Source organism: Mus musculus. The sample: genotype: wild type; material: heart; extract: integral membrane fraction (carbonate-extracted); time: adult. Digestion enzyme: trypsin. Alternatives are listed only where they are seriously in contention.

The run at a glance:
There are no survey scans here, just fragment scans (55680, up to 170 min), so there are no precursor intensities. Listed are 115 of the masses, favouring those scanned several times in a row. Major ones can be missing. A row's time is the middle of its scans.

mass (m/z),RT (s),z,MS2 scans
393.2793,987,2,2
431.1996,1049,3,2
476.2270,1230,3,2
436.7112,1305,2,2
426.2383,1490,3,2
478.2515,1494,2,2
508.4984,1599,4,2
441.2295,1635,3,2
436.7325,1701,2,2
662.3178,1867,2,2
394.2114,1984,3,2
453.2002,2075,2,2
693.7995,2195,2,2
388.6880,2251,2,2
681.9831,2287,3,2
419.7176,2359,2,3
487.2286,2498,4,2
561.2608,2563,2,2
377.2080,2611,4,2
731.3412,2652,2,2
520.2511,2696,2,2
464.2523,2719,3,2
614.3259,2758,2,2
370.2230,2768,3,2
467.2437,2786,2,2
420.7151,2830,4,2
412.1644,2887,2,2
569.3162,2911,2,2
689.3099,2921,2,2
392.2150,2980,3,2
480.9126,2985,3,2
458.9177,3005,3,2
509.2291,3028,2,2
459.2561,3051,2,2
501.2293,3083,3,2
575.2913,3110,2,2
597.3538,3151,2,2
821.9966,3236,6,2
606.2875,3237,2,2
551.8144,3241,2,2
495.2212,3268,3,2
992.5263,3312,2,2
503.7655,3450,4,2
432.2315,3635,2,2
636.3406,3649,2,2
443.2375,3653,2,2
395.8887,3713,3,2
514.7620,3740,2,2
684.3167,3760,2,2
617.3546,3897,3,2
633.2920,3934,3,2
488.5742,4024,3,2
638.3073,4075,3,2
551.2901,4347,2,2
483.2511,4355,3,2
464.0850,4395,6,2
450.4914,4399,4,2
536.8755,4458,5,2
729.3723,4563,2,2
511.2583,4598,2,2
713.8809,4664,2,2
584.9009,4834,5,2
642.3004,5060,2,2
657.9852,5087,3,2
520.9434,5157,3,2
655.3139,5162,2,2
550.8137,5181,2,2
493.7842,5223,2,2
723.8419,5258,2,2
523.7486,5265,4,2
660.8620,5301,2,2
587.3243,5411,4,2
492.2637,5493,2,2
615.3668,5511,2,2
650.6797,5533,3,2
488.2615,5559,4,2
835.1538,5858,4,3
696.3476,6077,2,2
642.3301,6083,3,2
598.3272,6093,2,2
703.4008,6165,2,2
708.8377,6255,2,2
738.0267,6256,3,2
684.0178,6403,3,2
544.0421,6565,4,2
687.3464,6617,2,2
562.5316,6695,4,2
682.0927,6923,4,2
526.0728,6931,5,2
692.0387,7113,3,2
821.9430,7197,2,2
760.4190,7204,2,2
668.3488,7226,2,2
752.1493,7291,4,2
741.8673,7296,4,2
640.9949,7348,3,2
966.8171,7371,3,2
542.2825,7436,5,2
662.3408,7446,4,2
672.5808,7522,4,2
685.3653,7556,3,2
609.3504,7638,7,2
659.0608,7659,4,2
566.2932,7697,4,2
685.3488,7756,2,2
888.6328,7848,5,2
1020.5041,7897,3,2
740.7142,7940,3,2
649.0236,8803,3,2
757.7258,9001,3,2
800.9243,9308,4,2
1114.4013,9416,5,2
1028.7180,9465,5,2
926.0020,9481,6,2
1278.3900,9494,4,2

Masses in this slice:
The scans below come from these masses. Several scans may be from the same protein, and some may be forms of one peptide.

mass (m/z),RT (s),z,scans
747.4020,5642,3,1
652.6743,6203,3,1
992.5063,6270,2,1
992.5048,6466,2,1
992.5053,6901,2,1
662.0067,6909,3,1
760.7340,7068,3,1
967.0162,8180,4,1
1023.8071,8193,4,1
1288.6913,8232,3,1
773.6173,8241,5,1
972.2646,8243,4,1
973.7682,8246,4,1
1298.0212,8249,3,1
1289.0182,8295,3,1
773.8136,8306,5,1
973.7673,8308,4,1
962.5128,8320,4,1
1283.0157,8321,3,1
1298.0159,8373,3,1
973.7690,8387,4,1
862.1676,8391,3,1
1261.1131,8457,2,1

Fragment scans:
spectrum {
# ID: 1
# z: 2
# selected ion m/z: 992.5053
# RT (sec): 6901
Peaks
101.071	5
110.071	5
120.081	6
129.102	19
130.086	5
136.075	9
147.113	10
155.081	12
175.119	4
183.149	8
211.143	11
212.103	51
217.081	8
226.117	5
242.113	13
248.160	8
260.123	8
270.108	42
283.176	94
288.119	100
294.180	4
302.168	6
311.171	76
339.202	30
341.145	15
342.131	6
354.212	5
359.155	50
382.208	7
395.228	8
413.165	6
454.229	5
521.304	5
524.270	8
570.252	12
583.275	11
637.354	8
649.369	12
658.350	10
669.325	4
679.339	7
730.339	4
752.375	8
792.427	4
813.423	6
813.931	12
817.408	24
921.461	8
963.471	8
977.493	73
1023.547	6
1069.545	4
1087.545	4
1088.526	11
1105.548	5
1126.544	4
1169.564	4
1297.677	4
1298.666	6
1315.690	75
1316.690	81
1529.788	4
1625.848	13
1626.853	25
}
Top candidate: (+27.99)-TSAAPGGVPLQPQDLEFTK (weak, 50%); alternatively TS(+27.99)AAPGGVPLQPQDLEFTK (very weak, 25%); alternatively T(+27.99)SAAPGGVPLQPQDLEFTK (very weak, 15%)
From: Cytochrome b-c1 complex subunit 2, mitochondrial (Uqcrc2, Q9DB77)
Matched peaks (top candidate): immonium Q at 101.071, immonium F at 120.081, y1-H2O at 129.102, y1-NH3 at 130.086, y1 at 147.113, int(PG) at 155.081, int(PL-CO) at 183.149, int(PL) at 211.143, int(PGG) at 212.103, b2 at 217.081, int(QP) at 226.117, y2 at 248.160, a3 at 260.123, b3-H2O at 270.108, b3 at 288.119, int(PGGV) at 311.171, int(PLQ) at 339.202, b4-H2O at 341.145, b4 at 359.155, y3 at 395.228, int(PQDL) at 454.229, int(PGGVPL) at 521.304, y4 at 524.270, b7 at 570.252, int(PQDLE) at 583.275, y5 at 637.354, y11 2+ at 658.350, b8 at 669.325, int(PLQPQD) at 679.339, int(PQDLEF) at 730.339, y6 at 752.375, y15 2+ at 813.423, y8 at 977.493, b12-NH3 at 1087.545, y9-NH3 at 1088.526, y9 at 1105.548, y11-H2O at 1297.677, y11-NH3 at 1298.666, y11 at 1315.690, y11 isotope at 1316.690, y15 at 1625.848

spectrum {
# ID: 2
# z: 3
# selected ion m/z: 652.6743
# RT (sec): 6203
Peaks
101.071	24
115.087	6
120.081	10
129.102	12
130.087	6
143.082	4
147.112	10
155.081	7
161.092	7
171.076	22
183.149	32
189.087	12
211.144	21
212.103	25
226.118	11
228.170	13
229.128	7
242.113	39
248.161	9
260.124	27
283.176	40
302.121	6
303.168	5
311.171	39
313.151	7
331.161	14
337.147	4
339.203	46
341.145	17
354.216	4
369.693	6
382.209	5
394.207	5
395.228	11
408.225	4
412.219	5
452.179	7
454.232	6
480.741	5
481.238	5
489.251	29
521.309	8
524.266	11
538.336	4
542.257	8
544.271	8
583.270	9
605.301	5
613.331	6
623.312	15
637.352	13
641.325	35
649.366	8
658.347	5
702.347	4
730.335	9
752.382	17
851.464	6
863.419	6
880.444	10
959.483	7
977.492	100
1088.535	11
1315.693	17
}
Top candidate: TSAAPGGVPLQPQDLEFTK (very strong, 99%)
From: Cytochrome b-c1 complex subunit 2, mitochondrial (Uqcrc2, Q9DB77)
Matched peaks: immonium Q at 101.071, int(AA-CO) at 115.087, immonium F at 120.081, y1-H2O at 129.102, y1-NH3 at 130.087, int(AA) at 143.082, y1 at 147.112, int(PG) at 155.081, a2 at 161.092, b2-H2O at 171.076, int(PL-CO) at 183.149, b2 at 189.087, int(PL) at 211.144, int(PGG) at 212.103, int(QP) at 226.118, b3-H2O at 242.113, y2 at 248.161, b3 at 260.124, a4 at 303.168, int(PGGV) at 311.171, b4-H2O at 313.151, b4 at 331.161, int(PLQ) at 339.203, int(PQD) at 341.145, y3 at 395.228, int(PGGVP) at 408.225, int(PQDL) at 454.232, y8-NH3 2+ at 480.741, y8-NH3 2+ isotope at 481.238, y8 2+ at 489.251, int(PGGVPL) at 521.309, y4 at 524.266, b7 at 542.257, y9-H2O 2+ at 544.271, int(PQDLE) at 583.270, a8 at 613.331, b8-H2O at 623.312, y5 at 637.352, b8 at 641.325, y11 2+ at 658.347, int(PQDLEF) at 730.335, y6 at 752.382, b10 at 851.464, y7-NH3 at 863.419, y7 at 880.444, y8-H2O at 959.483, y8 at 977.492, y9-NH3 at 1088.535, y11 at 1315.693

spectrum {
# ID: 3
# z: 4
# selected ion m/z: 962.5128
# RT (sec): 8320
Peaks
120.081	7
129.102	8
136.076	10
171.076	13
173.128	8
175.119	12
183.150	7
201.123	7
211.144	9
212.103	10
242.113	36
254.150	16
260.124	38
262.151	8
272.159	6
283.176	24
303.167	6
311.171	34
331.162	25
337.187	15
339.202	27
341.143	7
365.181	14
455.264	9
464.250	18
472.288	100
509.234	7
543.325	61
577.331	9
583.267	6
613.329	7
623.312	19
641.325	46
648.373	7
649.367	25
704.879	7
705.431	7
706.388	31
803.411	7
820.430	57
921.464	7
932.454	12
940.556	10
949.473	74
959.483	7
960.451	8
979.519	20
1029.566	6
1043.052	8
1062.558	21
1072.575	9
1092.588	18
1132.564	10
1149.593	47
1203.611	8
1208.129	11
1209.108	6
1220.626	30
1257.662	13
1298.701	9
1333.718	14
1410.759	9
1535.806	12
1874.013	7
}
Top candidate: TSAAPGGVPLQPQDLEFTKLPN(-17.03)GLVIASLENYAPLSR (very weak, 15%); alternatively TSAAPGGVPLQPQ(-17.03)DLEFTKLPNGLVIASLENYAPLSR (very weak, 15%)
From: Cytochrome b-c1 complex subunit 2, mitochondrial (Uqcrc2, Q9DB77), if the peptide is right
Matched peaks (top candidate): immonium F at 120.081, immonium Y at 136.076, b2-H2O at 171.076, int(SL-CO) at 173.128, y1 at 175.119, int(PL-CO) at 183.150, int(SL) at 201.123, int(PL) at 211.144, int(PGG) at 212.103, b3-H2O at 242.113, int(GVP) at 254.150, b3 at 260.124, y2 at 262.151, int(IAS) at 272.159, a4 at 303.167, int(PGGV) at 311.171, b4 at 331.162, int(PLQ) at 339.202, int(PQD) at 341.143, int(LPN(-17.03)G) at 365.181, y4-NH3 at 455.264, int(PN(-17.03)GLV) at 464.250, y4 at 472.288, y5 at 543.325, int(PN(-17.03)GLVI) at 577.331, a8 at 613.329, b8-H2O at 623.312, b8 at 641.325, y6 at 706.388, y7-NH3 at 803.411, y7 at 820.430, y8-NH3 at 932.454, y8 at 949.473, b11 at 979.519, y9 at 1062.558, y10-NH3 at 1132.564, y10 at 1149.593, y11-NH3 at 1203.611, b24 2+ at 1208.129, y11 at 1220.626, b25 2+ at 1257.662, y12 at 1333.718

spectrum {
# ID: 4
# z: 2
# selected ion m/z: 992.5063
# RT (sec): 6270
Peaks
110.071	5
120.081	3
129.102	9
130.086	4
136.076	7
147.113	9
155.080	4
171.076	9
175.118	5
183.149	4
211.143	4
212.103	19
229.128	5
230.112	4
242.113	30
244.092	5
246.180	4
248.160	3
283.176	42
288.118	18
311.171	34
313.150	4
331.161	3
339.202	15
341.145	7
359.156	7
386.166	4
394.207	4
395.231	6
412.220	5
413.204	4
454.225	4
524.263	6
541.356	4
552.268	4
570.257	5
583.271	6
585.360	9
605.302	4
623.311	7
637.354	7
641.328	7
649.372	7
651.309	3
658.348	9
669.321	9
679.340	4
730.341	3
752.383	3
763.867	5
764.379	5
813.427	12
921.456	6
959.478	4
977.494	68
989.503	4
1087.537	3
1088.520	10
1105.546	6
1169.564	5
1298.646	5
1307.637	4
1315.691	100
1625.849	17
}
Top candidate: (+27.99)-TSAAPGGVPLQPQDLEFTK (weak, 40%); alternatively TS(+27.99)AAPGGVPLQPQDLEFTK (very weak, 20%); alternatively T(+27.99)SAAPGGVPLQPQDLEFTK (very weak, 10%)
From: Cytochrome b-c1 complex subunit 2, mitochondrial (Uqcrc2, Q9DB77), if the peptide is right
Matched peaks (top candidate): immonium F at 120.081, y1-H2O at 129.102, y1-NH3 at 130.086, y1 at 147.113, int(PG) at 155.080, int(PL-CO) at 183.149, int(PL) at 211.143, int(PGG) at 212.103, int(SAA) at 230.112, int(QD) at 244.092, y2 at 248.160, b3 at 288.118, int(PGGV) at 311.171, a4 at 331.161, int(PLQ) at 339.202, b4-H2O at 341.145, b4 at 359.156, y3 at 395.231, b7 at 570.257, int(PQDLE) at 583.271, y5 at 637.354, a8 at 641.328, b8-H2O at 651.309, y11 2+ at 658.348, b8 at 669.321, int(PLQPQD) at 679.340, int(PQDLEF) at 730.341, y6 at 752.383, y15 2+ at 813.427, y8-H2O at 959.478, y8 at 977.494, b11-H2O at 989.503, b12-NH3 at 1087.537, y9-NH3 at 1088.520, y9 at 1105.546, y11-NH3 at 1298.646, y11 at 1315.691, y15 at 1625.849

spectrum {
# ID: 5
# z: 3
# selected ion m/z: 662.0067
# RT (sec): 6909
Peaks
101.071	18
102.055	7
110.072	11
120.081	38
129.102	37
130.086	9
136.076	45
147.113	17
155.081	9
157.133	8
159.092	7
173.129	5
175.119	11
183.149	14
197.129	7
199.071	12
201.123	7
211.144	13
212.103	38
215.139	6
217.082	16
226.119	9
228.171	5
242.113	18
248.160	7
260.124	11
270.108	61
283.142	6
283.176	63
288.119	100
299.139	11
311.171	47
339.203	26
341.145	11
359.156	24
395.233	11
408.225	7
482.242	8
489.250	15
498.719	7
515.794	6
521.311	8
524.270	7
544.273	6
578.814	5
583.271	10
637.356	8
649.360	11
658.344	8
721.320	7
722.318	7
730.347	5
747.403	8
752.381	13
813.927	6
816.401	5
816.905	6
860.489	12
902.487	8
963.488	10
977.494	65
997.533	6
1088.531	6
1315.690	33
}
Against scan 2, this peptide measures about 28.00 Da heavier. The peaks in common include scan 2's y3, y4, y5, y6, y8, y8 2+, y11 and y11 2+. Moved by the same mass: that scan's b2 to 217.082, b3 to 288.119, b4 to 359.156.
Top candidate: (+27.99)-TSAAPGGVPLQPQDLEFTK (weak, 55%); alternatively TS(+27.99)AAPGGVPLQPQDLEFTK (very weak, 25%); alternatively T(+27.99)SAAPGGVPLQPQDLEFTK (very weak, 5%)
From: Cytochrome b-c1 complex subunit 2, mitochondrial (Uqcrc2, Q9DB77)
Matched peaks (top candidate): immonium Q at 101.071, a1 at 102.055, immonium F at 120.081, y1-H2O at 129.102, y1-NH3 at 130.086, y1 at 147.113, int(PG) at 155.081, int(PL-CO) at 183.149, int(VP) at 197.129, b2-H2O at 199.071, int(PL) at 211.144, int(PGG) at 212.103, b2 at 217.082, int(QP) at 226.119, y2 at 248.160, a3 at 260.124, b3-H2O at 270.108, int(APGG) at 283.142, b3 at 288.119, int(PGGV) at 311.171, int(PLQ) at 339.203, b4-H2O at 341.145, b4 at 359.156, y3 at 395.233, int(PGGVP) at 408.225, y8 2+ at 489.250, int(PGGVPL) at 521.311, y4 at 524.270, y9-H2O 2+ at 544.273, int(PQDLE) at 583.271, y5 at 637.356, y11 2+ at 658.344, y6 at 752.381, y8 at 977.494, y9-NH3 at 1088.531, y11 at 1315.690

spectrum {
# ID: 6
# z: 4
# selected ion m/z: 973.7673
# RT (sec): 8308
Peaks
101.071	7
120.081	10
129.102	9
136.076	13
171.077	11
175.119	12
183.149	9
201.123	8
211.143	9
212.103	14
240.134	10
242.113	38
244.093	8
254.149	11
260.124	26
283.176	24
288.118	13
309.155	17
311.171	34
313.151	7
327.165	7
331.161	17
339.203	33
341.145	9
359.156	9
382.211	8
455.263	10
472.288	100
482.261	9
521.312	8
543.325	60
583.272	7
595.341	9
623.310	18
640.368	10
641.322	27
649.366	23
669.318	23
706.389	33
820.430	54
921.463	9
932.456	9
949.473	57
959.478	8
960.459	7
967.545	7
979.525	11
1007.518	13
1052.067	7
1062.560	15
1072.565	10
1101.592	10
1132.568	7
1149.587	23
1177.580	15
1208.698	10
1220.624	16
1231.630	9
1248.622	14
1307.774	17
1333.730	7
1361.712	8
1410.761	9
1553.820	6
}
Top candidate: TSAAPGGVPLQPQDLEFTK(+27.99)LPNGLVIASLENYAPLSR (very weak, 15%); alternatively TSAAPGGVPLQPQDLEFTKLPNGLVIAS(+27.99)LENYAPLSR (very weak, 10%); alternatively TSAAPGGVPLQPQDLEFT(+27.99)KLPNGLVIASLENYAPLSR (very weak, 5%)
From: Cytochrome b-c1 complex subunit 2, mitochondrial (Uqcrc2, Q9DB77), if the peptide is right
Matched peaks (top candidate): immonium Q at 101.071, immonium F at 120.081, immonium Y at 136.076, b2-H2O at 171.077, y1 at 175.119, int(PL-CO) at 183.149, int(SL) at 201.123, int(PL) at 211.143, int(PN) at 212.103, int(AAP) at 240.134, b3-H2O at 242.113, int(QD) at 244.093, int(GVP) at 254.149, b3 at 260.124, int(PGGV) at 311.171, b4-H2O at 313.151, int(SAAP) at 327.165, b4 at 331.161, int(PLQ) at 339.203, int(PQD) at 341.145, int(LPNG) at 382.211, y4-NH3 at 455.263, y4 at 472.288, int(PGGVPL) at 521.312, y5 at 543.325, int(PQDLE) at 583.272, b8-H2O at 623.310, b8 at 641.322, y6 at 706.389, y7 at 820.430, y8-NH3 at 932.456, y8 at 949.473, b11 at 979.525, y9 at 1062.560, y10-NH3 at 1132.568, y10 at 1149.587, y11 at 1220.624

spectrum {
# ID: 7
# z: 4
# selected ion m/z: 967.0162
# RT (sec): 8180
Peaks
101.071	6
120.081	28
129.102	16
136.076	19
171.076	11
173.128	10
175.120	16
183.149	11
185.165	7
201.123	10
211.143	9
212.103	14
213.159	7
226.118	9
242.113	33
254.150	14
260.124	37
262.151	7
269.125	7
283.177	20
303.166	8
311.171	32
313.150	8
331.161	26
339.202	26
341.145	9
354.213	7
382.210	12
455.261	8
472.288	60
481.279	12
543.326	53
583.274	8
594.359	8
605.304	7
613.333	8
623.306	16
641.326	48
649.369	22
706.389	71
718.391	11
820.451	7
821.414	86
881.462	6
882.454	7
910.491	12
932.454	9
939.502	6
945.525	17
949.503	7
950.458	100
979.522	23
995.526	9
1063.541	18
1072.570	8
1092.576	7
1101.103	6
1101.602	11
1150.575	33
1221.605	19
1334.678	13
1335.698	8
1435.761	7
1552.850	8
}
Compared with scan 2, the neutral mass is about 1909.03 Da heavier. Shared peaks include scan 2's b3, b4 and b8.
Top candidate: TSAAPGGVPLQPQDLEFTKLPNGLVIASLEN(+0.98)YAPLSR (strong, 90%)
From: Cytochrome b-c1 complex subunit 2, mitochondrial (Uqcrc2, Q9DB77)
Matched peaks: immonium Q at 101.071, immonium F at 120.081, immonium Y at 136.076, b2-H2O at 171.076, int(SL-CO) at 173.128, y1 at 175.120, int(PL-CO) at 183.149, int(LV-CO) at 185.165, int(SL) at 201.123, int(PL) at 211.143, int(PN) at 212.103, int(LV) at 213.159, int(QP) at 226.118, b3-H2O at 242.113, int(GVP) at 254.150, b3 at 260.124, y2 at 262.151, int(PNG) at 269.125, a4 at 303.166, int(PGGV) at 311.171, b4-H2O at 313.150, b4 at 331.161, int(PLQ) at 339.202, int(PQD) at 341.145, int(LPNG) at 382.210, y4-NH3 at 455.261, y4 at 472.288, int(PNGLV) at 481.279, y5 at 543.326, int(PQDLE) at 583.274, int(PNGLVI) at 594.359, a8 at 613.333, b8 at 641.326, y6 at 706.389, y7 at 821.414, y8-H2O at 932.454, y8 at 950.458, b11 at 979.522, y9 at 1063.541, y10 at 1150.575, y11 at 1221.605

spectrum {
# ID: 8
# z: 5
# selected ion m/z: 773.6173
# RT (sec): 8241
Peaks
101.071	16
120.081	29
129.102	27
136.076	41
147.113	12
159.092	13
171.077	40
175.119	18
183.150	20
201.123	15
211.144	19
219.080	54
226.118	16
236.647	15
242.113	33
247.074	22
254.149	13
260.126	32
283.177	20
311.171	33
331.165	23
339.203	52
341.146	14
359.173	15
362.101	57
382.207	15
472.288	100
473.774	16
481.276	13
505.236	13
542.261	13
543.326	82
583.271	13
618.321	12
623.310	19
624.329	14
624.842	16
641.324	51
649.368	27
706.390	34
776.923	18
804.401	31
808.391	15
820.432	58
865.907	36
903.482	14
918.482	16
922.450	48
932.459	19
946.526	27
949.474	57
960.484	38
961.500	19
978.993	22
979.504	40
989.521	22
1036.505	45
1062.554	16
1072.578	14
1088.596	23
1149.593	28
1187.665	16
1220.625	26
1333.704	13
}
Against scan 7, the neutral mass is about 0.99 Da lighter. Shared peaks include that scan's b3, b4, b8, y1, y4, y5 and y6. Moved by the same mass: that scan's y7 to 820.432, y8 to 949.474, y9 to 1062.554, y10 to 1149.593, y11 to 1220.625.
Top candidate: TSAAPGGVPLQPQDLEFTKLPNGLVIASLENYAPLSR (strong, 90%)
From: Cytochrome b-c1 complex subunit 2, mitochondrial (Uqcrc2, Q9DB77)
Matched peaks: immonium Q at 101.071, immonium F at 120.081, immonium Y at 136.076, b2-H2O at 171.077, y1 at 175.119, int(PL-CO) at 183.150, int(SL) at 201.123, int(PL) at 211.144, int(QP) at 226.118, y4 2+ at 236.647, b3-H2O at 242.113, int(GVP) at 254.149, b3 at 260.126, int(PGGV) at 311.171, b4 at 331.165, int(PLQ) at 339.203, int(PQD) at 341.146, int(LPNG) at 382.207, y4 at 472.288, int(PNGLV) at 481.276, b7 at 542.261, y5 at 543.326, int(PQDLE) at 583.271, b8-H2O at 623.310, b8 at 641.324, y6 at 706.390, y7 at 820.432, y8-NH3 at 932.459, y8 at 949.474, b19-H2O 2+ at 960.484, b11-H2O at 961.500, y9 at 1062.554, y10 at 1149.593, y11 at 1220.625, y12 at 1333.704

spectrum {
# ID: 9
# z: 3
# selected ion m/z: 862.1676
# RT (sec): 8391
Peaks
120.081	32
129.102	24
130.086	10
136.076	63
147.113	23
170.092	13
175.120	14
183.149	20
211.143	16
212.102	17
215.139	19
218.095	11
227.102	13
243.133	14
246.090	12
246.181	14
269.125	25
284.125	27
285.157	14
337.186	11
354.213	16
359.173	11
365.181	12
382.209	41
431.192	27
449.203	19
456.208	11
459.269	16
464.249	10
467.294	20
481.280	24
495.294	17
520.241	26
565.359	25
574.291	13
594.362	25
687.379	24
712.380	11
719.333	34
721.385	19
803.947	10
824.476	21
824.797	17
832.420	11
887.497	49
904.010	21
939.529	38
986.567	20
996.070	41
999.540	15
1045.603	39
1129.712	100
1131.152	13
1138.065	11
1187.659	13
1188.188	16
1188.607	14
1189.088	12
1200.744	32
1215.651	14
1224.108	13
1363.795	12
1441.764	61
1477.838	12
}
Top candidate: LPNGLVIASLENYAPLSRIGLFVK (very strong, 99%)
From: Cytochrome b-c1 complex subunit 2, mitochondrial (Uqcrc2, Q9DB77)
Matched peaks: immonium F at 120.081, y1-H2O at 129.102, y1-NH3 at 130.086, immonium Y at 136.076, y1 at 147.113, a2 at 183.149, b2 at 211.143, int(PN) at 212.102, int(LE-CO) at 215.139, int(LE) at 243.133, y2 at 246.181, int(PNG) at 269.125, int(NGL) at 285.157, a4 at 354.213, b4-NH3 at 365.181, b4 at 382.209, a5 at 467.294, int(PNGLV) at 481.280, b5 at 495.294, int(LENY) at 520.241, y10 2+ at 565.359, b6 at 594.362, y14 2+ at 803.947, y23 3+ at 824.476, y16 2+ at 904.010, y17 2+ at 939.529, y18 2+ at 996.070, y19 2+ at 1045.603, y10 at 1129.712, y11 at 1200.744, y13 at 1477.838

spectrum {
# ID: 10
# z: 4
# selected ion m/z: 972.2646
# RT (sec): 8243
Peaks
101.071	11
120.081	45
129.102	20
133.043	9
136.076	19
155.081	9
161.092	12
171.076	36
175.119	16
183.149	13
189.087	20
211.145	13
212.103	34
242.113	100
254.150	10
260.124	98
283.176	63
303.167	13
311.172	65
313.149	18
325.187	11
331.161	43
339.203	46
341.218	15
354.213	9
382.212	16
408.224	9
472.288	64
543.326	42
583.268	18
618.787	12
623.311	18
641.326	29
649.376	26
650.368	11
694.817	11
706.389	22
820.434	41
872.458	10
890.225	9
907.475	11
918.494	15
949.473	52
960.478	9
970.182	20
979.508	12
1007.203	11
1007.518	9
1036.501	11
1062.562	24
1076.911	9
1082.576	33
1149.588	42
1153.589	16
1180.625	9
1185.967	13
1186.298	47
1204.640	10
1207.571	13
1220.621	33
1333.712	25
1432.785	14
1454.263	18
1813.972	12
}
Against scan 8, this peptide measures about 21.98 Da heavier. The peaks in common include scan 8's y5, y6, y7, y8, y9, y10, y11 and y12.
Top candidate: TSAAPGGVPLQPQDLEFTKLPNGLVIASLENYAPLSR and a sodium ion in place of a proton (+21.982 Da), position not fixed by the fragments (strong, 90%)
From: Cytochrome b-c1 complex subunit 2, mitochondrial (Uqcrc2, Q9DB77)
Matched peaks: immonium Q at 101.071, immonium F at 120.081, immonium Y at 136.076, int(PG) at 155.081, a2 at 161.092, b2-H2O at 171.076, y1 at 175.119, int(PL-CO) at 183.149, b2 at 189.087, int(PL) at 211.145, int(PN) at 212.103, b3-H2O at 242.113, int(GVP) at 254.150, b3 at 260.124, a4 at 303.167, int(PGGV) at 311.172, b4-H2O at 313.149, int(LPN) at 325.187, b4 at 331.161, int(PLQ) at 339.203, int(LPNG) at 382.212, int(PGGVP) at 408.224, y4 at 472.288, y5 at 543.326, b8-H2O at 623.311, b8 at 641.326, y6 at 706.389, y7 at 820.434, y8 at 949.473, b11 at 979.508, y9 at 1062.562, y29 3+ at 1082.576, y10 at 1149.588, y33 3+ at 1185.967, y33 3+ isotope at 1186.298, b13 at 1204.640, y11 at 1220.621, y12 at 1333.712, y13 at 1432.785, y26 2+ at 1454.263, y17 at 1813.972

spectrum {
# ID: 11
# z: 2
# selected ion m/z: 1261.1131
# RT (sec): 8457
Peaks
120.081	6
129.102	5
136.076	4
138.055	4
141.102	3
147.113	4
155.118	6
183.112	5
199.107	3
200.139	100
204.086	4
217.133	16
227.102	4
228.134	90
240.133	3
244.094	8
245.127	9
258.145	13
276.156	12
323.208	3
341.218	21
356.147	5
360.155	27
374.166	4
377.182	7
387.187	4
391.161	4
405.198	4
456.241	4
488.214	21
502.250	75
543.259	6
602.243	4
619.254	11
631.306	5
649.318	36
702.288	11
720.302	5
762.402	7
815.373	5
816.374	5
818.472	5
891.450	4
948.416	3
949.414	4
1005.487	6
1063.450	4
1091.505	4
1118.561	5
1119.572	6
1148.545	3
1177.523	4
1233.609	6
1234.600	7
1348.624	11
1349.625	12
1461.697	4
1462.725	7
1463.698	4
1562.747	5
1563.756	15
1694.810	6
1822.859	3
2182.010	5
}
Top candidate: no reliable match

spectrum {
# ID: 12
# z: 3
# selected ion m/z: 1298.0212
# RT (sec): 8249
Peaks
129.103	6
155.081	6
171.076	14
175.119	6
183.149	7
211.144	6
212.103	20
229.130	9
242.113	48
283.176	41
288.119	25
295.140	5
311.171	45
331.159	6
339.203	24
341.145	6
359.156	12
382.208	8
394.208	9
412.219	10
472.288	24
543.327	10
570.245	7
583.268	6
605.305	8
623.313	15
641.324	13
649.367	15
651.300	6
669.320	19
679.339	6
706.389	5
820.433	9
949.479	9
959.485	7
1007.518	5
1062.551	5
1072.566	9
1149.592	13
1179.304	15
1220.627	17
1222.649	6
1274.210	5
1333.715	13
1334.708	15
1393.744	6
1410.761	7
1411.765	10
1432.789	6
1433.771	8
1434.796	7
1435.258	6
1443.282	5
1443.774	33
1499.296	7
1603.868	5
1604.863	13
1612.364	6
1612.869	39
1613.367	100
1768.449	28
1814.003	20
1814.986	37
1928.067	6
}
Top candidate: TS(+27.99)AAPGGVPLQPQDLEFTKLPNGLVIASLENYAPLSR (very weak, 10%); alternatively (+27.99)-TSAAPGGVPLQPQDLEFTKLPNGLVIASLENYAPLSR (very weak, 10%); alternatively T(+27.99)SAAPGGVPLQPQDLEFTKLPNGLVIASLENYAPLSR (very weak, 5%)
From: Cytochrome b-c1 complex subunit 2, mitochondrial (Uqcrc2, Q9DB77), if the peptide is right
Matched peaks (top candidate): y1 at 175.119, int(PGG) at 212.103, b3 at 288.119, int(PGGV) at 311.171, a4 at 331.159, int(PLQ) at 339.203, b4-H2O at 341.145, b4 at 359.156, int(LPNG) at 382.208, y4 at 472.288, y5 at 543.327, b7 at 570.245, a8 at 641.324, b8 at 669.320, int(PLQPQD) at 679.339, y6 at 706.389, y7 at 820.433, y8 at 949.479, b11 at 1007.518, y9 at 1062.551, y10 at 1149.592, y11 at 1220.627, y12 at 1333.715, y12 isotope at 1334.708, y13 at 1432.789, y26 2+ at 1443.282, y29-NH3 2+ at 1603.868, y29 2+ at 1612.364, y17 at 1814.003

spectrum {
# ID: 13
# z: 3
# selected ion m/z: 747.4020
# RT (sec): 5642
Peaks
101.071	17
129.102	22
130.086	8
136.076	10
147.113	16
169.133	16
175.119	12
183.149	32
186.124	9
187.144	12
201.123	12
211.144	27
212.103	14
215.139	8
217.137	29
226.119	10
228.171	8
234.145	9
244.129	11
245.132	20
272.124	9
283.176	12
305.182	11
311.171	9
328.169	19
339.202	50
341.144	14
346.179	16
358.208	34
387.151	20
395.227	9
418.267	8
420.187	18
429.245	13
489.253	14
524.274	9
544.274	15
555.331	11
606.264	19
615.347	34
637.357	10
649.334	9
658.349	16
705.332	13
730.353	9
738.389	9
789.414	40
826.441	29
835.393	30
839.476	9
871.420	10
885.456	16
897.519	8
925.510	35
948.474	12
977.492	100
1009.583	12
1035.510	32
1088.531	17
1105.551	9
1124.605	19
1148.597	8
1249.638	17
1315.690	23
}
Top candidate: no confident match

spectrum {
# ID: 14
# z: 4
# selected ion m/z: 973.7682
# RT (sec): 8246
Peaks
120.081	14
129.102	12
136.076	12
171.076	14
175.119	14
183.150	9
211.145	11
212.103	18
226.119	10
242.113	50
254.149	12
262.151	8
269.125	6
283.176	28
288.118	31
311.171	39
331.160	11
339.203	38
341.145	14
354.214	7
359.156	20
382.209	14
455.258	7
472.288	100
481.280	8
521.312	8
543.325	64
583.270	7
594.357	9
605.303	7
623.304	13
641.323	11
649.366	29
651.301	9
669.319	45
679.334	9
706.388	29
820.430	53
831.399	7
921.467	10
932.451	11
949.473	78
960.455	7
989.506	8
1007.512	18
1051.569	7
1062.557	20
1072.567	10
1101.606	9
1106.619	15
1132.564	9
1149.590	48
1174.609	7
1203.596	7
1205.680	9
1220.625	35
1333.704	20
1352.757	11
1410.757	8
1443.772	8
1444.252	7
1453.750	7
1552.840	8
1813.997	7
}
Top candidate: TS(+27.99)AAPGGVPLQPQDLEFTKLPNGLVIASLENYAPLSR (very weak, 10%); alternatively (+27.99)-TSAAPGGVPLQPQDLEFTKLPNGLVIASLENYAPLSR (very weak, 5%); alternatively T(+27.99)SAAPGGVPLQPQDLEFTKLPNGLVIASLENYAPLSR (very weak, 5%)
From: Cytochrome b-c1 complex subunit 2, mitochondrial (Uqcrc2, Q9DB77), if the peptide is right
Matched peaks (top candidate): immonium F at 120.081, immonium Y at 136.076, y1 at 175.119, int(PL-CO) at 183.150, int(PL) at 211.145, int(PN) at 212.103, int(QP) at 226.119, int(GVP) at 254.149, y2 at 262.151, int(PNG) at 269.125, b3 at 288.118, int(PGGV) at 311.171, a4 at 331.160, int(PLQ) at 339.203, b4-H2O at 341.145, b4 at 359.156, int(LPNG) at 382.209, y4-NH3 at 455.258, y4 at 472.288, int(PNGLV) at 481.280, int(PGGVPL) at 521.312, y5 at 543.325, int(PQDLE) at 583.270, int(PNGLVI) at 594.357, a8 at 641.323, b8 at 669.319, y6 at 706.388, y7 at 820.430, y8-NH3 at 932.451, y8 at 949.473, b11-H2O at 989.506, b11 at 1007.512, y9 at 1062.557, y10-NH3 at 1132.564, y10 at 1149.590, y11-NH3 at 1203.596, y11 at 1220.625, y12 at 1333.704

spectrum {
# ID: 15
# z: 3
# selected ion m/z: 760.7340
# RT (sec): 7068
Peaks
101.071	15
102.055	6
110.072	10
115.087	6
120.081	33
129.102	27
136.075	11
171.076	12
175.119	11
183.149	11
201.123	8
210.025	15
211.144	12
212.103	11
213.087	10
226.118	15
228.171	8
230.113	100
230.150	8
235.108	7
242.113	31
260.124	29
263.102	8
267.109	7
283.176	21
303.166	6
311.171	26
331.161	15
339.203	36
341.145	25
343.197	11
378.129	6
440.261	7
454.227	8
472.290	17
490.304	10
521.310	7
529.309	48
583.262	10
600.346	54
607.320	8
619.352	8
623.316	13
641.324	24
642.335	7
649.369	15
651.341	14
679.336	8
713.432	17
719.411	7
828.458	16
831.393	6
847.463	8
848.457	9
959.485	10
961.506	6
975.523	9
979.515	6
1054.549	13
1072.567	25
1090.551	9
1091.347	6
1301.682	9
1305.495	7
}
Against scan 2, the neutral mass is about 324.18 Da heavier. Shared peaks include that scan's b3, b4 and b8. Shifted by that mass, divided by the ion's charge: scan 2's y3 to 719.411 (y6 here), y4 to 848.457 (y7 here), y8 to 1301.682 (y11 here), y8 2+ to 651.341 (y11 2+ here).
Top candidate: TSAAPGGVPLQPQDLEFTKLPN (strong, 90%)
From: Cytochrome b-c1 complex subunit 2, mitochondrial (Uqcrc2, Q9DB77)
Matched peaks: immonium Q at 101.071, immonium E at 102.055, immonium F at 120.081, b2-H2O at 171.076, y2-H2O at 212.103, y2-NH3 at 213.087, int(APG) at 226.118, y2 at 230.113, b3-H2O at 242.113, b3 at 260.124, a4 at 303.166, int(PGGV) at 311.171, b4 at 331.161, int(PLQ) at 339.203, int(PQD) at 341.145, y3 at 343.197, int(PQDL) at 454.227, int(FTKL) at 490.304, int(PGGVPL) at 521.310, b8-H2O at 623.316, b8 at 641.324, y11-H2O 2+ at 642.335, y11 2+ at 651.341, y6 at 719.411, y7 at 848.457, b11-H2O at 961.506, y18 2+ at 975.523, b11 at 979.515, y11 at 1301.682

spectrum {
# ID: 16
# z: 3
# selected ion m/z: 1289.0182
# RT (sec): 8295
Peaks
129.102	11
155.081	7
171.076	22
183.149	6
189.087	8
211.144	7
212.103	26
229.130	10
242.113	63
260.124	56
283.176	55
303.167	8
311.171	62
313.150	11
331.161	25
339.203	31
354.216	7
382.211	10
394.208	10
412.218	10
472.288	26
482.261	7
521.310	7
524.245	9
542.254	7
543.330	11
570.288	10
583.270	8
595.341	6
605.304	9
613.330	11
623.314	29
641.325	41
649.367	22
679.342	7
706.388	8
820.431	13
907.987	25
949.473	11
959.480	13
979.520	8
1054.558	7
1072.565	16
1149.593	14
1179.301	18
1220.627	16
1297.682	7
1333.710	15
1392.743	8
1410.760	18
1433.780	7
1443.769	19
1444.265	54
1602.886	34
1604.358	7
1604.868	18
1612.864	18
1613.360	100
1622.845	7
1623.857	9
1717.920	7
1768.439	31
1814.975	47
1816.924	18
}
Same neutral mass as scan 7, in a different charge state, but 2 min later. A modification may sit on another residue here, which would move the fragments between the two sites. Recurring here: scan 7's b3, b4, b8, b11, y4, y5 and y6.
Top candidate: TSAAPGGVPLQPQDLEFTKLPN(+0.98)GLVIASLENYAPLSR (strong, 90%)
From: Cytochrome b-c1 complex subunit 2, mitochondrial (Uqcrc2, Q9DB77)
Matched peaks: int(PG) at 155.081, b2-H2O at 171.076, int(PL-CO) at 183.149, b2 at 189.087, int(PL) at 211.144, int(PGG) at 212.103, b3-H2O at 242.113, b3 at 260.124, a4 at 303.167, int(PGGV) at 311.171, b4-H2O at 313.150, b4 at 331.161, int(PLQ) at 339.203, y4 at 472.288, int(PN(+0.98)GLV) at 482.261, int(PGGVPL) at 521.310, b7-H2O at 524.245, b7 at 542.254, y5 at 543.330, int(PQDLE) at 583.270, int(PN(+0.98)GLVI) at 595.341, a8 at 613.330, b8-H2O at 623.314, b8 at 641.325, int(PLQPQD) at 679.342, y6 at 706.388, y7 at 820.431, y17 2+ at 907.987, y8 at 949.473, b11 at 979.520, y10 at 1149.593, y11 at 1220.627, y12 at 1333.710, y26 2+ at 1443.769, y26 2+ isotope at 1444.265, y15 at 1602.886, y29-NH3 2+ at 1604.358, y29-NH3 2+ isotope at 1604.868, y29 2+ at 1612.864, y16 at 1717.920, y17 at 1814.975

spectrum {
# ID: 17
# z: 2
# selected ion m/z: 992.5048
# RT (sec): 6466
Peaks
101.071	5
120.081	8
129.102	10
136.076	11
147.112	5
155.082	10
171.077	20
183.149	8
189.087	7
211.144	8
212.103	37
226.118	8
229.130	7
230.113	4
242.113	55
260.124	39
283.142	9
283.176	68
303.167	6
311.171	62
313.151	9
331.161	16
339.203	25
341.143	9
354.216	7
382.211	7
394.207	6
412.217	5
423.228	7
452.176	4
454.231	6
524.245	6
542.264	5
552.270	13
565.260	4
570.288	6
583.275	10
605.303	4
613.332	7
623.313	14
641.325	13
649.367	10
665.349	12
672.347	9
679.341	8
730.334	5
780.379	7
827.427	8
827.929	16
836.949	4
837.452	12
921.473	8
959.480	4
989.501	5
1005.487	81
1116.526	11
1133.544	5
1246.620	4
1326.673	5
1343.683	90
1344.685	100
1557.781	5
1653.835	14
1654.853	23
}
Against scan 2, the neutral mass is about 27.99 Da heavier. Shared peaks include that scan's b2, b3, b4, b7, b8 and y1. Shifted by that mass: scan 2's y3 to 423.228, y4 to 552.270, y5 to 665.349, y6 to 780.379, y8 to 1005.487.
Top candidate: TSAAPGGVPLQPQDLEFT(+27.99)K (strong, 90%)
From: Cytochrome b-c1 complex subunit 2, mitochondrial (Uqcrc2, Q9DB77)
Matched peaks: immonium Q at 101.071, immonium F at 120.081, y1-H2O at 129.102, y1 at 147.112, int(PG) at 155.082, b2-H2O at 171.077, int(PL-CO) at 183.149, b2 at 189.087, int(PL) at 211.144, int(PGG) at 212.103, int(QP) at 226.118, int(SAA) at 230.113, b3-H2O at 242.113, b3 at 260.124, int(APGG) at 283.142, a4 at 303.167, int(PGGV) at 311.171, b4-H2O at 313.151, b4 at 331.161, int(PLQ) at 339.203, int(PQD) at 341.143, y3 at 423.228, int(PQDL) at 454.231, b7-H2O at 524.245, b7 at 542.264, y4 at 552.270, int(PQDLE) at 583.275, a8 at 613.332, b8-H2O at 623.313, b8 at 641.325, y5 at 665.349, y11 2+ at 672.347, int(PLQPQD) at 679.341, y6 at 780.379, y15 2+ at 827.427, y15 2+ isotope at 827.929, y8 at 1005.487, y9-NH3 at 1116.526, y9 at 1133.544, y10 at 1246.620, y11-NH3 at 1326.673, y11 at 1343.683, y11 isotope at 1344.685, y15 at 1653.835, y15 isotope at 1654.853

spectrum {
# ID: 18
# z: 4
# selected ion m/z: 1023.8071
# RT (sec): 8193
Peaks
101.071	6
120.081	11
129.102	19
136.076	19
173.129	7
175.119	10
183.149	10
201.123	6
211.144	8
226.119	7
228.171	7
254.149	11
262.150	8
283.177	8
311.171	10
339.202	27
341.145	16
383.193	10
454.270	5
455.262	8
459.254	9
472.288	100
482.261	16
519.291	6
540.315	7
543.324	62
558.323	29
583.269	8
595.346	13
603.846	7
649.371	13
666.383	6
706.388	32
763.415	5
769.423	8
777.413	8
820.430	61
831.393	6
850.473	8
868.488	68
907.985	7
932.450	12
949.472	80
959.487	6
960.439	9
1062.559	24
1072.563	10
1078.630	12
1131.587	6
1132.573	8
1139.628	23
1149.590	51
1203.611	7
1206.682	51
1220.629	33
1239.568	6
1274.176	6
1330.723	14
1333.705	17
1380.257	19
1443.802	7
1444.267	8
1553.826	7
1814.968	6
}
Against scan 7, the neutral mass is about 227.16 Da heavier. The peaks in common include scan 7's y1, y2, y4, y5 and y6. Moved by the same mass: that scan's b4 to 558.323 (b6 here), b8 to 868.488 (b10 here), b11 to 1206.682 (b13 here).
Top candidate: VKTSAAPGGVPLQPQDLEFTKLPN(+0.98)GLVIASLENYAPLSR (strong, 90%)
From: Cytochrome b-c1 complex subunit 2, mitochondrial (Uqcrc2, Q9DB77)
Matched peaks: immonium Q at 101.071, immonium F at 120.081, immonium Y at 136.076, int(SL-CO) at 173.129, y1 at 175.119, int(SL) at 201.123, b2-NH3 at 211.144, int(QP) at 226.119, b2 at 228.171, int(GVP) at 254.149, y2 at 262.150, int(PGGV) at 311.171, int(PLQ) at 339.202, int(PQD) at 341.145, int(LPN(+0.98)G) at 383.193, y4-NH3 at 455.262, y4 at 472.288, int(PN(+0.98)GLV) at 482.261, b6-H2O at 540.315, y5 at 543.324, b6 at 558.323, int(PQDLE) at 583.269, int(PN(+0.98)GLVI) at 595.346, b13 2+ at 603.846, y6 at 706.388, b9 at 769.423, y7 at 820.430, b10-H2O at 850.473, b10 at 868.488, y17 2+ at 907.985, y8-NH3 at 932.450, y8 at 949.472, y9 at 1062.559, b12 at 1078.630, y10-H2O at 1131.587, y10-NH3 at 1132.573, b22 2+ at 1139.628, y10 at 1149.590, b13 at 1206.682, y11 at 1220.629, b25 2+ at 1274.176, b26 2+ at 1330.723, y12 at 1333.705, b27 2+ at 1380.257, y17 at 1814.968

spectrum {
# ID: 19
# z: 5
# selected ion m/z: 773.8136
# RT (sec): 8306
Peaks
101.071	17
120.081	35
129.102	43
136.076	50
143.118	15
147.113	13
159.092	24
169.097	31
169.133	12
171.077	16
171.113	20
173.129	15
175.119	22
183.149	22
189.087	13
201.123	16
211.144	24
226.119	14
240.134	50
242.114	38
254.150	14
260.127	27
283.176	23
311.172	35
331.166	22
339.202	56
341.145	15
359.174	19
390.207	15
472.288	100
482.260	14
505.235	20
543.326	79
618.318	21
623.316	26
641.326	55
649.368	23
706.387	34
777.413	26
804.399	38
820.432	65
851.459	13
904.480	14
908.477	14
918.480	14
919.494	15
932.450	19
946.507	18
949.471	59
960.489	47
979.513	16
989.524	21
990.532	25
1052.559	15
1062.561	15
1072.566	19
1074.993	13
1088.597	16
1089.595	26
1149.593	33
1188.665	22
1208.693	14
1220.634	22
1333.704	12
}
The same neutral mass as scan 16, in a different charge state and at about the same time. The peaks in common include that scan's y4, y5, y6, y7, y8, y10, y11 and y12.
Top candidate: TSAAPGGVPLQPQDLEFTKLPN(+0.98)GLVIASLENYAPLSR (strong, 85%)
From: Cytochrome b-c1 complex subunit 2, mitochondrial (Uqcrc2, Q9DB77)
Matched peaks: immonium Q at 101.071, immonium F at 120.081, immonium Y at 136.076, int(GL-CO) at 143.118, int(AP) at 169.097, b2-H2O at 171.077, int(GL) at 171.113, int(SL-CO) at 173.129, y1 at 175.119, int(PL-CO) at 183.149, b2 at 189.087, int(SL) at 201.123, int(PL) at 211.144, int(QP) at 226.119, int(AAP) at 240.134, b3-H2O at 242.114, int(GVP) at 254.150, b3 at 260.127, int(PGGV) at 311.172, b4 at 331.166, int(PLQ) at 339.202, int(PQD) at 341.145, y4 at 472.288, int(PN(+0.98)GLV) at 482.260, y5 at 543.326, b8-H2O at 623.316, b8 at 641.326, y6 at 706.387, y7 at 820.432, b10 at 851.459, y8-NH3 at 932.450, y8 at 949.471, b19-H2O 2+ at 960.489, b11 at 979.513, y9 at 1062.561, y10 at 1149.593, y11 at 1220.634, y12 at 1333.704

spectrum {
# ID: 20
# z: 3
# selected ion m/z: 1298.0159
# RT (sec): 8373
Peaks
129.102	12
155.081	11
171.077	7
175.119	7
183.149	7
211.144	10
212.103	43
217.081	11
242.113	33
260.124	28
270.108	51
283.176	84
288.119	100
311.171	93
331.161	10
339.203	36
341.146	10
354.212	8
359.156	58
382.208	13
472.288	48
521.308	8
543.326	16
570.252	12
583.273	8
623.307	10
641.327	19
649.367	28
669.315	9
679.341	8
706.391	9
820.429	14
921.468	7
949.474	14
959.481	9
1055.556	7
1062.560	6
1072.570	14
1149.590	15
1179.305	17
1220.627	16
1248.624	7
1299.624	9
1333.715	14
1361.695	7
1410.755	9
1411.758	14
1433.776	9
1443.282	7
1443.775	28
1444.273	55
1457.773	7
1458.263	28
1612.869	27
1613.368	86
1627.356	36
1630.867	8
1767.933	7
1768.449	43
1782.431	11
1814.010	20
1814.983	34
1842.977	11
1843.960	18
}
Top candidate: (+27.99)-TSAAPGGVPLQPQDLEFTKLPNGLVIASLENYAPLSR (very weak, 35%)
From: Cytochrome b-c1 complex subunit 2, mitochondrial (Uqcrc2, Q9DB77), if the peptide is right
Matched peaks: y1 at 175.119, int(PGG) at 212.103, b2 at 217.081, a3 at 260.124, b3-H2O at 270.108, b3 at 288.119, int(PGGV) at 311.171, a4 at 331.161, int(PLQ) at 339.203, b4-H2O at 341.146, b4 at 359.156, int(LPNG) at 382.208, y4 at 472.288, int(PGGVPL) at 521.308, y5 at 543.326, b7 at 570.252, int(PQDLE) at 583.273, a8 at 641.327, b8 at 669.315, int(PLQPQD) at 679.341, y6 at 706.391, y7 at 820.429, y8 at 949.474, y9 at 1062.560, y10 at 1149.590, y11 at 1220.627, y12 at 1333.715, y26 2+ at 1443.282

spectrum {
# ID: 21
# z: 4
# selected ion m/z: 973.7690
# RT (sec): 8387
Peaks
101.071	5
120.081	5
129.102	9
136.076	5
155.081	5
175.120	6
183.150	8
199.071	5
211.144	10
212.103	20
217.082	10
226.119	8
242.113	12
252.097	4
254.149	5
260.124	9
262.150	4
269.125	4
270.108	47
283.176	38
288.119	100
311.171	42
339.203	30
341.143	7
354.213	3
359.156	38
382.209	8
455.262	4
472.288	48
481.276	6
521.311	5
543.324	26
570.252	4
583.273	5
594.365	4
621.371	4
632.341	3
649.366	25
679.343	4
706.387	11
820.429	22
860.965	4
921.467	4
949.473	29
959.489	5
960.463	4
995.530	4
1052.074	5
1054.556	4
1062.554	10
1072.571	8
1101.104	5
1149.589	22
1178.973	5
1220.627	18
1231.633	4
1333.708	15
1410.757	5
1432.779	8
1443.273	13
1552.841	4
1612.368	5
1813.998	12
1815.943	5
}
Compared with scan 8, this peptide measures about 28.00 Da heavier. Recurring here: scan 8's y5, y6, y7, y8, y9, y10, y11 and y12. Moved by the same mass: that scan's b3 to 288.119, b4 to 359.156, b7 to 570.252.
Top candidate: (+27.99)-TSAAPGGVPLQPQDLEFTKLPNGLVIASLENYAPLSR (moderate, 80%); alternatively TS(+27.99)AAPGGVPLQPQDLEFTKLPNGLVIASLENYAPLSR (very weak, 5%)
From: Cytochrome b-c1 complex subunit 2, mitochondrial (Uqcrc2, Q9DB77)
Matched peaks (top candidate): immonium Q at 101.071, immonium F at 120.081, immonium Y at 136.076, int(PG) at 155.081, y1 at 175.120, int(PL-CO) at 183.150, b2-H2O at 199.071, int(PL) at 211.144, int(PN) at 212.103, b2 at 217.082, int(QP) at 226.119, int(GVP) at 254.149, a3 at 260.124, y2 at 262.150, int(PNG) at 269.125, b3-H2O at 270.108, b3 at 288.119, int(PGGV) at 311.171, int(PLQ) at 339.203, b4-H2O at 341.143, b4 at 359.156, int(LPNG) at 382.209, y4-NH3 at 455.262, y4 at 472.288, int(PNGLV) at 481.276, int(PGGVPL) at 521.311, y5 at 543.324, b7 at 570.252, int(PQDLE) at 583.273, int(PLQPQD) at 679.343, y6 at 706.387, y7 at 820.429, y8 at 949.473, y9 at 1062.554, y10 at 1149.589, y11 at 1220.627, y12 at 1333.708, y13 at 1432.779, y26 2+ at 1443.273, y29 2+ at 1612.368, b35 2+ at 1815.943

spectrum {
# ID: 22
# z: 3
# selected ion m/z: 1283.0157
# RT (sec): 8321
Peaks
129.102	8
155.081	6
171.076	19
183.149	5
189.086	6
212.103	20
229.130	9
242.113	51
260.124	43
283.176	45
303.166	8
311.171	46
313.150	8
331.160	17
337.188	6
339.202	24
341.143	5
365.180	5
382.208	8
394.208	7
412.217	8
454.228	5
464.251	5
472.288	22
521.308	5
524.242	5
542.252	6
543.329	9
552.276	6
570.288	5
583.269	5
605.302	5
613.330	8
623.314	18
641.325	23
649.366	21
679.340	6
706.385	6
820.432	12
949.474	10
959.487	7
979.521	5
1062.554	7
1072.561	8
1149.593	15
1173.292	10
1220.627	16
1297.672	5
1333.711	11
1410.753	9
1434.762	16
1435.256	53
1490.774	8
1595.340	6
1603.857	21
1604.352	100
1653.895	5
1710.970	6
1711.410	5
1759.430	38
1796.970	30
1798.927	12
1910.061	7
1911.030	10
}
Top candidate: TSAAPGGVPLQPQDLEFTKLPN(-17.03)GLVIASLENYAPLSR (very weak, 35%)
From: Cytochrome b-c1 complex subunit 2, mitochondrial (Uqcrc2, Q9DB77), if the peptide is right
Matched peaks: int(PG) at 155.081, b2-H2O at 171.076, b2 at 189.086, int(PGG) at 212.103, b3-H2O at 242.113, b3 at 260.124, a4 at 303.166, int(PGGV) at 311.171, b4-H2O at 313.150, b4 at 331.160, int(PLQ) at 339.202, int(PQD) at 341.143, int(LPN(-17.03)G) at 365.180, int(PQDL) at 454.228, int(PN(-17.03)GLV) at 464.251, y4 at 472.288, int(PGGVPL) at 521.308, b7-H2O at 524.242, b7 at 542.252, y5 at 543.329, int(PQDLE) at 583.269, a8 at 613.330, b8-H2O at 623.314, b8 at 641.325, int(PLQPQD) at 679.340, y6 at 706.385, y7 at 820.432, y8 at 949.474, b11 at 979.521, y9 at 1062.554, y10 at 1149.593, y11 at 1220.627, y12 at 1333.711, y26 2+ at 1434.762, y26 2+ isotope at 1435.256, y29-NH3 2+ at 1595.340, y29 2+ at 1603.857

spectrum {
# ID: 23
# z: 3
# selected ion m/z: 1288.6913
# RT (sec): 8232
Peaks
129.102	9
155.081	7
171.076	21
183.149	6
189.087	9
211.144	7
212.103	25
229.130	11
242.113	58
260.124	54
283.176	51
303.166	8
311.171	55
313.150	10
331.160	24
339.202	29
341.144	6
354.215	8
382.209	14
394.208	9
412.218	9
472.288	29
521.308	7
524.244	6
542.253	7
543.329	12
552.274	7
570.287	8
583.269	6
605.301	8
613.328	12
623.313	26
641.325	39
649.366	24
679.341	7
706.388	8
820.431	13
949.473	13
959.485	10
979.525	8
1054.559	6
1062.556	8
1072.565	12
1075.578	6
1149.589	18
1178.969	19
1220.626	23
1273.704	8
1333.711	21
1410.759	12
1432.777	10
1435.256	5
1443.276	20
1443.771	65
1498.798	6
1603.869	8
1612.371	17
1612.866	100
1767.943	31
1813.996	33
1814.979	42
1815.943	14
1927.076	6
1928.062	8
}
The same neutral mass as scan 8, at another charge and at about the same time. Shared peaks include scan 8's y5, y6, y7, y8, y9, y10, y11 and y12.
Top candidate: TSAAPGGVPLQPQDLEFTKLPNGLVIASLENYAPLSR (very strong, 99%)
From: Cytochrome b-c1 complex subunit 2, mitochondrial (Uqcrc2, Q9DB77)
Matched peaks: int(PG) at 155.081, b2-H2O at 171.076, int(PL-CO) at 183.149, b2 at 189.087, int(PL) at 211.144, int(PN) at 212.103, b3-H2O at 242.113, b3 at 260.124, a4 at 303.166, int(PGGV) at 311.171, b4-H2O at 313.150, b4 at 331.160, int(PLQ) at 339.202, int(PQD) at 341.144, int(LPNG) at 382.209, y4 at 472.288, int(PGGVPL) at 521.308, b7-H2O at 524.244, b7 at 542.253, y5 at 543.329, int(PQDLE) at 583.269, a8 at 613.328, b8-H2O at 623.313, b8 at 641.325, int(PLQPQD) at 679.341, y6 at 706.388, y7 at 820.431, y8 at 949.473, b11 at 979.525, y9 at 1062.556, y10 at 1149.589, y11 at 1220.626, y12 at 1333.711, y13 at 1432.777, y26 2+ at 1443.276, y26 2+ isotope at 1443.771, y27-NH3 2+ at 1498.798, y29-NH3 2+ at 1603.869, y29 2+ at 1612.371, y18 at 1927.076

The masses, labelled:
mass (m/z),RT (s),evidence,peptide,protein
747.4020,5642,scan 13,unknown,-
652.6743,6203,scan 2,TSAAPGGVPLQPQDLEFTK,Uqcrc2
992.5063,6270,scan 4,(+27.99)-TSAAPGGVPLQPQDLEFTK (only a guess),"Uqcrc2, if the peptide is right"
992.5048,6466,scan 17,TSAAPGGVPLQPQDLEFT(+27.99)K,Uqcrc2
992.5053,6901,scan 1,(+27.99)-TSAAPGGVPLQPQDLEFTK (site uncertain),Uqcrc2
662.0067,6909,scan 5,(+27.99)-TSAAPGGVPLQPQDLEFTK (site uncertain),Uqcrc2
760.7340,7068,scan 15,TSAAPGGVPLQPQDLEFTKLPN,Uqcrc2
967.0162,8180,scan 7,TSAAPGGVPLQPQDLEFTKLPNGLVIASLEN(+0.98)YAPLSR,Uqcrc2
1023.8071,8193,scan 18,VKTSAAPGGVPLQPQDLEFTKLPN(+0.98)GLVIASLENYAPLSR,Uqcrc2
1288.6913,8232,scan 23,TSAAPGGVPLQPQDLEFTKLPNGLVIASLENYAPLSR,Uqcrc2
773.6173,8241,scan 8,TSAAPGGVPLQPQDLEFTKLPNGLVIASLENYAPLSR,Uqcrc2
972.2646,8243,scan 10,TSAAPGGVPLQPQDLEFTKLPNGLVIASLENYAPLSR with a sodium ion in place of a proton (+21.982 Da) (unlocalised),Uqcrc2
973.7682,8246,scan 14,TS(+27.99)AAPGGVPLQPQDLEFTKLPNGLVIASLENYAPLSR (only a guess),"Uqcrc2, if the peptide is right"
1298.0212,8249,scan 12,TS(+27.99)AAPGGVPLQPQDLEFTKLPNGLVIASLENYAPLSR (only a guess),"Uqcrc2, if the peptide is right"
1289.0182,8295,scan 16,TSAAPGGVPLQPQDLEFTKLPN(+0.98)GLVIASLENYAPLSR,Uqcrc2
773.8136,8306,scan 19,TSAAPGGVPLQPQDLEFTKLPN(+0.98)GLVIASLENYAPLSR,Uqcrc2
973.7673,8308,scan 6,TSAAPGGVPLQPQDLEFTK(+27.99)LPNGLVIASLENYAPLSR (only a guess),"Uqcrc2, if the peptide is right"
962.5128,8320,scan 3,TSAAPGGVPLQPQDLEFTKLPN(-17.03)GLVIASLENYAPLSR (only a guess),"Uqcrc2, if the peptide is right"
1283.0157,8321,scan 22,TSAAPGGVPLQPQDLEFTKLPN(-17.03)GLVIASLENYAPLSR (only a guess),"Uqcrc2, if the peptide is right"
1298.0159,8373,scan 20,(+27.99)-TSAAPGGVPLQPQDLEFTKLPNGLVIASLENYAPLSR (only a guess),"Uqcrc2, if the peptide is right"
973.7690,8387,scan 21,(+27.99)-TSAAPGGVPLQPQDLEFTKLPNGLVIASLENYAPLSR (site uncertain),Uqcrc2
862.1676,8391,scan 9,LPNGLVIASLENYAPLSRIGLFVK,Uqcrc2
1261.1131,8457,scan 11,unknown,-

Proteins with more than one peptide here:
- Scans 1, 2, 5, 7, 8, 9, 10, 15, 16, 17, 18, 19, 21 and 23: 5 peptides of Cytochrome b-c1 complex subunit 2, mitochondrial (Uqcrc2, Q9DB77). These scans cover residues 22-66 of its 453 residues. Scans 3, 4, 6, 12, 14, 20 and 22 may belong here too.